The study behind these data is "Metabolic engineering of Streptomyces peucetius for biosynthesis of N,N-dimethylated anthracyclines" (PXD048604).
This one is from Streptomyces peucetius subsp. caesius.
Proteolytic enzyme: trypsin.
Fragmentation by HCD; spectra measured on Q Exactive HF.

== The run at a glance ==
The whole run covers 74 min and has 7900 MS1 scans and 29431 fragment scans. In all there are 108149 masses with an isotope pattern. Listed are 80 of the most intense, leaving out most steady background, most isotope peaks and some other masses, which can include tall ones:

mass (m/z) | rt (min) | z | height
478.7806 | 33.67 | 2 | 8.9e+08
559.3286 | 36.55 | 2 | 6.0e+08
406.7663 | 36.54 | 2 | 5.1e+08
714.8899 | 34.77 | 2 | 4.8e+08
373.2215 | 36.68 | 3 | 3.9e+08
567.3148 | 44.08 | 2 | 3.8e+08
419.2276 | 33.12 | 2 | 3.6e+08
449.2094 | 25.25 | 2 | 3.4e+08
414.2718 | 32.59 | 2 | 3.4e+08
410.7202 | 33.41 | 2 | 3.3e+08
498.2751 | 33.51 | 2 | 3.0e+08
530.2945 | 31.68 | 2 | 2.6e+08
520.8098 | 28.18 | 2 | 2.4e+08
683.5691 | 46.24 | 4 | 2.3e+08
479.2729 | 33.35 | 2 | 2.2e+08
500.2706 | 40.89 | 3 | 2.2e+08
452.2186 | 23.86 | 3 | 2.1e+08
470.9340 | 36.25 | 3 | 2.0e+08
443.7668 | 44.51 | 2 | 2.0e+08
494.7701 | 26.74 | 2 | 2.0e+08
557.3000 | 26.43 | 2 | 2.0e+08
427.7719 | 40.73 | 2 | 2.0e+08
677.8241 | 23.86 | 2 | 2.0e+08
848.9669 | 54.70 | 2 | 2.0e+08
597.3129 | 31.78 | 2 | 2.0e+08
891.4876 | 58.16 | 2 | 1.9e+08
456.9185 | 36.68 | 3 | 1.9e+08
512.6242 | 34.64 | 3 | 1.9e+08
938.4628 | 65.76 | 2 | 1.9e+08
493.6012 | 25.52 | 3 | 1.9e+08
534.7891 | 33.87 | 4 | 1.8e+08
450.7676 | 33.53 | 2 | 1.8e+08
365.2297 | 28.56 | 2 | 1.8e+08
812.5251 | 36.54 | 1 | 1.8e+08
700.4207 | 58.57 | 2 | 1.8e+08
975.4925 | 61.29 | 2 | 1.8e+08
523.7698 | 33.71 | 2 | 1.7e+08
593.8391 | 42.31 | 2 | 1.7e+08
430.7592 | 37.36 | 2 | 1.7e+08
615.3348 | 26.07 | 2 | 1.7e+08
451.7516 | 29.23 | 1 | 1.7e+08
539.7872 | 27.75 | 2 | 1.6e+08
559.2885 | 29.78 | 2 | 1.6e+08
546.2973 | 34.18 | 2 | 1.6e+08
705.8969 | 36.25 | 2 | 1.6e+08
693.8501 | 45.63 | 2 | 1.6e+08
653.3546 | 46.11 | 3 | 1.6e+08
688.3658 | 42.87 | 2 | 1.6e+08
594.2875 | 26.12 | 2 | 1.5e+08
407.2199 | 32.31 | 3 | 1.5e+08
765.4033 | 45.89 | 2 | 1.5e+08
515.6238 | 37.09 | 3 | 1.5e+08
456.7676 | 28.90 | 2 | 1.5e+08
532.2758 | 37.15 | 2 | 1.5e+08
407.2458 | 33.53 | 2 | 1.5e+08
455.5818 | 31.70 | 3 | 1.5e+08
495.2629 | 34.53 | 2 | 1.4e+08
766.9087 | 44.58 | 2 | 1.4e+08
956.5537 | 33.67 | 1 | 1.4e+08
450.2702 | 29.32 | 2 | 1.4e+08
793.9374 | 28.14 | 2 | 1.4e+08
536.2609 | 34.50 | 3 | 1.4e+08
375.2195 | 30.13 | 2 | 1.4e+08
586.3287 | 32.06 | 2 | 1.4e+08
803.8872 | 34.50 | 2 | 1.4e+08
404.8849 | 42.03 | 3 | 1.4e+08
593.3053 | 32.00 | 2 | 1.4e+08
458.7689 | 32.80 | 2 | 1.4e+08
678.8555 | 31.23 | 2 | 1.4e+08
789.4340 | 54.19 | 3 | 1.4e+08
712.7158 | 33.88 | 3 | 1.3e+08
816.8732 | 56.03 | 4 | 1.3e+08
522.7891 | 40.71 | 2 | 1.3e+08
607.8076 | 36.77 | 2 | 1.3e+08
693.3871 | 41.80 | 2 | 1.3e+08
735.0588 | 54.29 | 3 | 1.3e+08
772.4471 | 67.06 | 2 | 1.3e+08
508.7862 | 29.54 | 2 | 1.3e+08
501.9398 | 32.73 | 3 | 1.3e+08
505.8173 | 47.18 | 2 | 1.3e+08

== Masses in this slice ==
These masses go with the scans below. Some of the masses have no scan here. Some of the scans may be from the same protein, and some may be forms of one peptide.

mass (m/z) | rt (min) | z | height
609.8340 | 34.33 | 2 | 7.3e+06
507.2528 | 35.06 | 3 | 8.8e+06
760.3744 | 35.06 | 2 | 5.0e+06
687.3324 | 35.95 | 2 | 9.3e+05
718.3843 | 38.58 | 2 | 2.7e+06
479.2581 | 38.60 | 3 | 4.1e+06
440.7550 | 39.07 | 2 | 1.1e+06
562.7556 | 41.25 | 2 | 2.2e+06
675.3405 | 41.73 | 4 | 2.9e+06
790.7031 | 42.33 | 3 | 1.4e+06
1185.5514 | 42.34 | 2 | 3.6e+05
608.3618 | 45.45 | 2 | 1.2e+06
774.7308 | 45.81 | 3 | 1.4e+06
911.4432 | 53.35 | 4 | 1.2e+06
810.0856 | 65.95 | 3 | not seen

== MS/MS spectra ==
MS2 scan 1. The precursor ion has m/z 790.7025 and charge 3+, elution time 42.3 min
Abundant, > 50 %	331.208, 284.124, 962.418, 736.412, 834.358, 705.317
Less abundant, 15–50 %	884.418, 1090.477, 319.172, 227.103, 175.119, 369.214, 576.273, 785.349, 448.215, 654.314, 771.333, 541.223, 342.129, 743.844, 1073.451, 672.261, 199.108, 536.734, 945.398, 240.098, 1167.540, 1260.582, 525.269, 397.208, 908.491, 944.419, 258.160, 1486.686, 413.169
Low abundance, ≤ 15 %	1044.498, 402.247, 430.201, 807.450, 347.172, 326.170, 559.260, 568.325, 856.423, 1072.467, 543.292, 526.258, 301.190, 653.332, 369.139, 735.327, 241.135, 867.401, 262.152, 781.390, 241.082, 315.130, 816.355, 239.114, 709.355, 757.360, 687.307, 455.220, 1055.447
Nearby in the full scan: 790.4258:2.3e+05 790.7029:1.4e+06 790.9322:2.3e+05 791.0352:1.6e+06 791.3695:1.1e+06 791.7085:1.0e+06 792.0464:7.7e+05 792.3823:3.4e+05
Peak assignments:
| m/z | ion |
|---|---|
| 175.119 | y1 +R |
| 262.152 | y2 +S |
| 319.172 | y3 +G |
| 448.215 | y4 +E |
| 576.273 | y5 +Q |
| 705.317 | y6 +E |
| 834.358 | y7 +E |
| 962.418 | y8 +Q |
| 1090.477 | y9 +Q |
| 1260.582 | y11 +GI |
| 1486.686 | y13 +PE |
| 743.844 | y13++ |
| 654.314 | b6 |
| 785.349 | b7 +M |
| 884.418 | b8 +V |
| 1167.540 | b11 +PEG |
| 430.201 | y4-H2O |
| 687.307 | y6-H2O |
| 816.355 | y7-H2O |
| 945.398 | y8-NH3 |
| 1072.467 | y9-H2O |
| 1073.451 | y9-NH3 |
| 536.734 | y9-H2O++ |
| 735.327 | y13-NH3++ |
| 757.360 | a7 |
| 856.423 | a8 |
| 199.108 | internal-PE-CO |
| 227.103 | internal-PE |
| 284.124 | internal-PEG |
| 315.130 | internal-DAQ |
| 326.170 | internal-VPE |
| 342.129 | internal-PED |
| 397.208 | internal-PEGI |
| 413.169 | internal-PEDA |
| 525.269 | internal-PEGIQ |
| 541.223 | internal-PEDAQ |
Candidate sequences:
1. LPEDAQMVPEGIQQEEQEGSR (near certain)

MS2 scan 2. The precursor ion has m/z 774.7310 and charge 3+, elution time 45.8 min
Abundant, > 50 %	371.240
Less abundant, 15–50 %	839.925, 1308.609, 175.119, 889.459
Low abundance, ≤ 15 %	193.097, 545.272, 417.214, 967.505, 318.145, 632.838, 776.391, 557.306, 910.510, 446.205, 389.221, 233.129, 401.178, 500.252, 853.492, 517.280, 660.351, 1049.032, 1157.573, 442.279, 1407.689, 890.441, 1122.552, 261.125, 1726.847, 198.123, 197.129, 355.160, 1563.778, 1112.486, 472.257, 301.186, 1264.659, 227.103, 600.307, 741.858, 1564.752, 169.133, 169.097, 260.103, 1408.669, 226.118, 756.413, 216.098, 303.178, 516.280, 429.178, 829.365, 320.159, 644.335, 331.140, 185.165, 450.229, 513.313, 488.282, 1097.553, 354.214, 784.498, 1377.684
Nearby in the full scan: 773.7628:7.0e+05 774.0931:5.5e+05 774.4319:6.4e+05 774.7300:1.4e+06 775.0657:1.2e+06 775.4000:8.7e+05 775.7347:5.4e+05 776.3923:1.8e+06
Peak assignments:
| m/z | ion |
|---|---|
| 175.119 | y1 +R |
| 371.240 | y3 +PV |
| 557.306 | y5 +AD |
| 600.307 | y10++ |
| 741.858 | y13++ +PAD |
| 839.925 | y15++ +PV |
| 889.459 | y16++ +V |
| 967.505 | y18++ +GV |
| 1049.032 | y19++ +Y |
| 1097.553 | y20++ +P |
| 226.118 | b2 +[Carbamidomethyl]-AP |
| 446.205 | b4 +YG |
| 545.272 | b5 +V |
| 644.335 | b6 +V |
| 354.214 | y3-NH3 |
| 1563.778 | y14-H2O |
| 1564.752 | y14-NH3 |
| 198.123 | a2 |
| 517.280 | a5 |
| 169.097 | internal-PA |
| 169.133 | internal-VP-CO |
| 197.129 | internal-VP |
| 233.129 | internal-PY-CO |
| 261.125 | internal-PY |
| 318.145 | internal-PYG |
| 320.159 | internal-YGV |
| 417.214 | internal-PYGV |
| 516.280 | internal-PYGVV |
Candidate sequences:
1. [Carbamidomethyl]-APYGVVPVPADEERLDADPVR (very likely)
Protein: Chorismate synthase (aroC, A0ABY6I2N3)

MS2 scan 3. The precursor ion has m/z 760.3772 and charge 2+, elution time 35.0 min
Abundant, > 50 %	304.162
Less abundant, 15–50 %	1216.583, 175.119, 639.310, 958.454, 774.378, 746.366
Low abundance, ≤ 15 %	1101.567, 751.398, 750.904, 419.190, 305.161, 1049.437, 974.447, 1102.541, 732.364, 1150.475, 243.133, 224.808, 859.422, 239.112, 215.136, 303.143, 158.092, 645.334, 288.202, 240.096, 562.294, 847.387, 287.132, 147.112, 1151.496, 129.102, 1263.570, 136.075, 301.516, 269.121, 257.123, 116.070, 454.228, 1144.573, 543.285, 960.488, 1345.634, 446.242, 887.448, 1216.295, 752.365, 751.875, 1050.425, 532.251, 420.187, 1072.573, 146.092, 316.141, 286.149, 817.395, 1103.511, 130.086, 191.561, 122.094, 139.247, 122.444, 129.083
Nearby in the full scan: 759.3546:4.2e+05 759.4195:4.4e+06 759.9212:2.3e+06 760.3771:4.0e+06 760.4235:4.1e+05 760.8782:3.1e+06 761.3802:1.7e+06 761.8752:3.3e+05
Peak assignments:
| m/z | ion |
|---|---|
| 175.119 | y1 +R |
| 304.162 | y2 +E |
| 419.190 | y3 +D |
| 746.366 | y6 +LVD |
| 958.454 | y8 +PD |
| 639.310 | y10++ +YR |
| 243.133 | b2 +LE |
| 562.294 | b4 +YR |
| 774.378 | b6 +PD |
| 887.448 | b7 +L |
| 1101.567 | b9 +VD |
| 1216.583 | b10 +D |
| 1345.634 | b11 +E |
| 158.092 | y1-NH3 |
| 286.149 | y2-H2O |
| 287.132 | y2-NH3 |
| 215.136 | a2 |
| 751.875 | precursor-NH3++ |
| 532.251 | internal-YRPD |
| 136.075 | imm(Y) |
Candidate sequences:
1. LEYRPDLVDDER (near certain)

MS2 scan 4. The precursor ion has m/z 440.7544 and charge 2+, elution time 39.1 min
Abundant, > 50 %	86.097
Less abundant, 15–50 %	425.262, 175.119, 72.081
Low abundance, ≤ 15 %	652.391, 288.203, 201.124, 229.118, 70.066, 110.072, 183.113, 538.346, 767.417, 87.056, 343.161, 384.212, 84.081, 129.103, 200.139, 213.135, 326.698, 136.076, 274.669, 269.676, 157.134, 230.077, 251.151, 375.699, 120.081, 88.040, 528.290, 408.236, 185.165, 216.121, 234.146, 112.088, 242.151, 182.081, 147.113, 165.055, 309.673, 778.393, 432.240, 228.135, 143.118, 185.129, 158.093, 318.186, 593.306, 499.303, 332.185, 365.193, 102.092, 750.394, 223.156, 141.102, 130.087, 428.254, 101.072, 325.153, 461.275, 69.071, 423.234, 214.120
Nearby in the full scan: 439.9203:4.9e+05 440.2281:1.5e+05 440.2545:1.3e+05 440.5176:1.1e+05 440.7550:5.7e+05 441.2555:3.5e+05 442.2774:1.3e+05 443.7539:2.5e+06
Peak assignments:
| m/z | ion |
|---|---|
| 175.119 | y1 +R |
| 288.203 | y2 +I |
| 425.262 | y3 +H |
| 538.346 | y4 +L |
| 269.676 | y4++ |
| 652.391 | y5 +N |
| 326.698 | y5++ |
| 767.417 | y6 +D |
| 384.212 | y6++ |
| 229.118 | b2 +LD |
| 343.161 | b3 +N |
| 593.306 | b5 +LH |
| 158.093 | y1-NH3 |
| 408.236 | y3-NH3 |
| 318.186 | y5-NH3++ |
| 750.394 | y6-NH3 |
| 375.699 | y6-NH3++ |
| 325.153 | b3-H2O |
| 201.124 | a2 |
| 432.240 | precursor-NH3++ |
| 200.139 | internal-NL-CO |
| 223.156 | internal-LH-CO |
| 228.135 | internal-NL |
| 230.077 | internal-DN |
| 251.151 | internal-LH |
| 365.193 | internal-NLH |
| 86.097 | imm(L/I) |
| 87.056 | imm(N) |
| 88.040 | imm(D) |
| 110.072 | imm(H) |
| 112.088 | imm(R-NH3) |
Candidate sequences:
1. LDNLHIR (near certain)
Protein: Chorismate synthase (aroC, A0ABY6I2N3)

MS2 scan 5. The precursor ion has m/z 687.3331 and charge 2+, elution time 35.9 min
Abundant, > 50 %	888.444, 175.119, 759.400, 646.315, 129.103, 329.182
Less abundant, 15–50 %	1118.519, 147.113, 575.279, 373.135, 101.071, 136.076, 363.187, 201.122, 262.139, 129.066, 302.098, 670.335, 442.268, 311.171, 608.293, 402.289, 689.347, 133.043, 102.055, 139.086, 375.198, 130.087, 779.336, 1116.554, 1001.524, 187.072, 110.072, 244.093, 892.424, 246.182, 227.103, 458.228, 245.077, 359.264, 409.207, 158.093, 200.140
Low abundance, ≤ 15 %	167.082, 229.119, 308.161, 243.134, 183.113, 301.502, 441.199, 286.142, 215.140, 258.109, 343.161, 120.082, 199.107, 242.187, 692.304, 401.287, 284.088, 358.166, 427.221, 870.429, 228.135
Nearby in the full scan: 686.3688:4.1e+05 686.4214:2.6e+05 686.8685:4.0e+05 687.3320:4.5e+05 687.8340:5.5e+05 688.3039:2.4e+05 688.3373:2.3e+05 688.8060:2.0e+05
Peak assignments:
| m/z | ion |
|---|---|
| 175.119 | y1 +R |
| 375.198 | y3 +AE |
| 575.279 | y5 +AE |
| 646.315 | y6 +A |
| 759.400 | y7 +L |
| 888.444 | y8 +E |
| 1001.524 | y9 +I |
| 1116.554 | y10 +D |
| 129.066 | b2 +AG |
| 258.109 | b3 +E |
| 373.135 | b4 +D |
| 870.429 | b9 |
| 158.093 | y1-NH3 |
| 101.071 | a2 |
| 284.088 | internal-GED-H2O |
| 302.098 | internal-GED |
| 343.161 | internal-AAEA |
| 102.055 | imm(E) |
Candidate sequences:
1. AGEDIELAAEAER (near certain)

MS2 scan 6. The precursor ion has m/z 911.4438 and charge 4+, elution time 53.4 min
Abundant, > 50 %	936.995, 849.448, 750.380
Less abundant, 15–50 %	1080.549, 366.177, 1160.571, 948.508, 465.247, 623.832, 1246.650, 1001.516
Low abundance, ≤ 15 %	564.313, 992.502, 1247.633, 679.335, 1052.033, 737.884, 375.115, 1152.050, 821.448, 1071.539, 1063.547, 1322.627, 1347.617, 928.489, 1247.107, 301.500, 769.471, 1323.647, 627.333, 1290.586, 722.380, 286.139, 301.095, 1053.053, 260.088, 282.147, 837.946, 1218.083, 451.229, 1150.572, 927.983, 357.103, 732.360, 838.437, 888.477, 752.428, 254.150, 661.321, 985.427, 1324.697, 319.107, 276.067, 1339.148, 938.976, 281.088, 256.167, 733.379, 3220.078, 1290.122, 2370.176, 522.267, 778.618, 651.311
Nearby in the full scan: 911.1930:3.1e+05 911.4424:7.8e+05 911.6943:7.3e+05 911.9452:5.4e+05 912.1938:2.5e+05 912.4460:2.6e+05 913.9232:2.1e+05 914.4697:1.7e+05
Peak assignments: none
Candidate sequences: no reliable match

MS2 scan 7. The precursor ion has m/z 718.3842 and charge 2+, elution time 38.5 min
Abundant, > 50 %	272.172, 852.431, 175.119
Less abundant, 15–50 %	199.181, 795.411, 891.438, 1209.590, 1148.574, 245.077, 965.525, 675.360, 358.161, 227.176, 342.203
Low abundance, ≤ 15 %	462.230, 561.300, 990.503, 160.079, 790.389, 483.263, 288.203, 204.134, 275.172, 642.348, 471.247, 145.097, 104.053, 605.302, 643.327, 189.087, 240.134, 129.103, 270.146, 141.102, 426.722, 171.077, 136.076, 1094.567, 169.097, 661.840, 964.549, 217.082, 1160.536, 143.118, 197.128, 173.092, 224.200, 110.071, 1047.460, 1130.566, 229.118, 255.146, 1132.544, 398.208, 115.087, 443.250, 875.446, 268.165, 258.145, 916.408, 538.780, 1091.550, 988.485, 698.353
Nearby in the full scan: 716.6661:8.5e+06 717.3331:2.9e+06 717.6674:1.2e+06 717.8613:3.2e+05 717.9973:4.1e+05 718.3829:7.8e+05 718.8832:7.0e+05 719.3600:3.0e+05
Peak assignments:
| m/z | ion |
|---|---|
| 175.119 | y1 +R |
| 462.230 | y4 +TAD |
| 561.300 | y5 +V |
| 698.353 | y6 +H |
| 795.411 | y7 +P |
| 398.208 | y7++ |
| 852.431 | y8 +G |
| 426.722 | y8++ |
| 965.525 | y9 +L |
| 483.263 | y9++ |
| 1094.567 | y10 +E |
| 1209.590 | y11 +D |
| 605.302 | y11++ |
| 661.840 | y12++ +L |
| 227.176 | b2 +LL |
| 342.203 | b3 +D |
| 471.247 | b4 +E |
| 538.780 | y10-H2O++ |
| 199.181 | a2 |
| 443.250 | a4 |
| 145.097 | internal-TA-CO |
| 173.092 | internal-TA |
| 217.082 | internal-DE-CO |
| 229.118 | internal-LD |
| 245.077 | internal-DE |
| 268.165 | internal-LGP |
| 358.161 | internal-LDE |
| 110.071 | imm(H) |
Candidate sequences:
1. LLDELGPHVTADR (near certain)

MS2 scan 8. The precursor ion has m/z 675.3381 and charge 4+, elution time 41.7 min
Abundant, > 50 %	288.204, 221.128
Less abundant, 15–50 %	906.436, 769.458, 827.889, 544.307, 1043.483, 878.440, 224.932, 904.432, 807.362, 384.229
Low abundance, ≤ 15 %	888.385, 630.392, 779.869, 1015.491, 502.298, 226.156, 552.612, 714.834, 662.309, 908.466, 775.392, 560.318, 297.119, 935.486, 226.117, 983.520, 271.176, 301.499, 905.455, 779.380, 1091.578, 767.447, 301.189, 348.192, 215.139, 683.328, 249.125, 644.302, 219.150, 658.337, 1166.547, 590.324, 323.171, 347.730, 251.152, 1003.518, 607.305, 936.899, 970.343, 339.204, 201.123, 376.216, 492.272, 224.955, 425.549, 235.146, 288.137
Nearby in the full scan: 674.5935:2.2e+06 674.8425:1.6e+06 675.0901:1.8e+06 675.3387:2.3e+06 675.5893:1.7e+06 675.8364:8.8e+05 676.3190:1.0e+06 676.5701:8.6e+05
Peak assignments:
| m/z | ion |
|---|---|
| 288.204 | y2 +LR |
| 502.298 | y4 +VD |
| 630.392 | y5 +K |
| 767.447 | y6 +H |
| 384.229 | y6++ |
| 983.520 | y8 +TD |
| 492.272 | y8++ |
| 779.380 | y12++ |
| 644.302 | b6 |
| 807.362 | b7 +Y |
| 906.436 | b8 +V |
| 1043.483 | b9 +H |
| 683.328 | b12++ +PPQ |
| 271.176 | y2-NH3 |
| 658.337 | y10-NH3++ |
| 878.440 | a8 |
| 1015.491 | a9 |
| 323.171 | internal-PPQ |
Candidate sequences:
1. DGRDTVYVHPPQWYTDHKVDLR with an M+1 precursor (near certain)

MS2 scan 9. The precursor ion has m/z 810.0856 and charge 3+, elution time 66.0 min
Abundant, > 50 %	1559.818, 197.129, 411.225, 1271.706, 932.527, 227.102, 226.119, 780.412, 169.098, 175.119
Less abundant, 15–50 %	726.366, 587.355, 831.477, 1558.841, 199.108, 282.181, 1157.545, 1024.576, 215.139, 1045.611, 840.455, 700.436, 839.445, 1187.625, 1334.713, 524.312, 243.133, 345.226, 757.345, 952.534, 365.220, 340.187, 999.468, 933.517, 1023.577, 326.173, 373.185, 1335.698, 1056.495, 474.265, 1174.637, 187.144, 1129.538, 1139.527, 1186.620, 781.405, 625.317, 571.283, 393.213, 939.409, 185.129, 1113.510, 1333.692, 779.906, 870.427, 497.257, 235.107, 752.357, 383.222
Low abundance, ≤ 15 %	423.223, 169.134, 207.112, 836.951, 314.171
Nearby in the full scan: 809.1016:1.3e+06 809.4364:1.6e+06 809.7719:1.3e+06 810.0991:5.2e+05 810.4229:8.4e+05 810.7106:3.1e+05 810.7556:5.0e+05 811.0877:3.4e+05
Peak assignments:
| m/z | ion |
|---|---|
| 175.119 | y1 +R |
| 345.226 | y3 +GL |
| 474.265 | y4 +E |
| 587.355 | y5 +L |
| 700.436 | y6 +L |
| 831.477 | y7 +M |
| 932.527 | y8 +T |
| 1045.611 | y9 +L |
| 1174.637 | y10 +E |
| 1271.706 | y11 +P |
| 1558.841 | y14 +EGT |
| 779.906 | y14++ |
| 571.283 | b5 |
| 757.345 | b7 +GE |
| 870.427 | b8 +L |
| 999.468 | b9 +E |
| 1056.495 | b10 +G |
| 1157.545 | b11 +T |
| 1139.527 | b11-H2O |
| 340.187 | internal-PEL |
Candidate sequences:
1. GLREDGELEGTPELTMLLEGLR (near certain)
Probably mixed in: LTEPAIEIPQFYALLTQNAHR [z=3] - b2 215.139, y4 497.257, y5 625.317, y6 726.366, y7 839.445, y8 952.534, y9 1023.577

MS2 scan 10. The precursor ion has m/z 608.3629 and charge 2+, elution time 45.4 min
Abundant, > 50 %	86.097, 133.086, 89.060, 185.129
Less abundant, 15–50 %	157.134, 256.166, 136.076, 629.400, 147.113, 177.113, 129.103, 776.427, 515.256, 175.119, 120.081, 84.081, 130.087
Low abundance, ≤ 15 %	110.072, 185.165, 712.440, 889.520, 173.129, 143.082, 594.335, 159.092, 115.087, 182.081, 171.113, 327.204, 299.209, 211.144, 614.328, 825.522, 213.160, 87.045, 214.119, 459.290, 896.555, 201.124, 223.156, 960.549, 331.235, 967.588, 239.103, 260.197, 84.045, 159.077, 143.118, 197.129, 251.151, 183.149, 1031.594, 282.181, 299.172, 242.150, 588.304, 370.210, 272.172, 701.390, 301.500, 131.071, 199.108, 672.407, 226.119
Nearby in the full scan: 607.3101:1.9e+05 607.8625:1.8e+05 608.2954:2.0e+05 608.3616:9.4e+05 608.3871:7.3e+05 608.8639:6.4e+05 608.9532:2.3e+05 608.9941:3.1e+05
Peak assignments:
| m/z | ion |
|---|---|
| 147.113 | y1 +K |
| 260.197 | y2 +I |
| 331.235 | y3 +A |
| 459.290 | y4 +Q |
| 629.400 | y6 +GI |
| 776.427 | y7 +M[Oxidation] |
| 889.520 | y8 +L |
| 960.549 | y9 +A |
| 1031.594 | y10 +A |
| 185.129 | b2 +LA |
| 256.166 | b3 +A |
| 327.204 | b4 +A |
| 129.103 | y1-H2O |
| 130.087 | y1-NH3 |
| 712.440 | y7-CH4SO |
| 825.522 | y8-CH4SO |
| 896.555 | y9-CH4SO |
| 967.588 | y10-CH4SO |
| 157.134 | a2 |
| 299.209 | a4 |
| 214.119 | internal-AAA |
| 299.172 | internal-GIQ |
| 370.210 | internal-GIQA |
| 84.045 | imm(Q-NH3) |
| 84.081 | imm(K-NH3) |
| 86.097 | imm(L/I) |
Candidate sequences:
1. LAAALM[Oxidation]GIQAIK (near certain)
Protein: Chorismate synthase (aroC, A0ABY6I2N3)

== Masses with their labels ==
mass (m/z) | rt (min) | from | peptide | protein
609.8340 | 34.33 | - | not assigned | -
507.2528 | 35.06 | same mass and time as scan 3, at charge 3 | LEYRPDLVDDER | -
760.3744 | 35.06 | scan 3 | LEYRPDLVDDER | -
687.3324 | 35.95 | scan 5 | AGEDIELAAEAER | -
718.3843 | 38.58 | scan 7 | LLDELGPHVTADR | -
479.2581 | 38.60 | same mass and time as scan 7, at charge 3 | LLDELGPHVTADR | -
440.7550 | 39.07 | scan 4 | LDNLHIR | aroC
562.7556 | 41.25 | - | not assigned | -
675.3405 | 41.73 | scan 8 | DGRDTVYVHPPQWYTDHKVDLR with an M+1 precursor | -
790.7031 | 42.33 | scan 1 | LPEDAQMVPEGIQQEEQEGSR | -
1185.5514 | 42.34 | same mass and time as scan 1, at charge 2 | LPEDAQMVPEGIQQEEQEGSR | -
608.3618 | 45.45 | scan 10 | LAAALM[Oxidation]GIQAIK | aroC
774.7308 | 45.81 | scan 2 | [Carbamidomethyl]-APYGVVPVPADEERLDADPVR | aroC
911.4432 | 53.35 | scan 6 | not assigned | -
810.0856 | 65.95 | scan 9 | GLREDGELEGTPELTMLLEGLR | -

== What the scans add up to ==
- Scans 2, 4 and 10: 3 peptides of Chorismate synthase (aroC, A0ABY6I2N3). These scans cover residues 177-197, 250-261 and 388-394 of its 394 residues.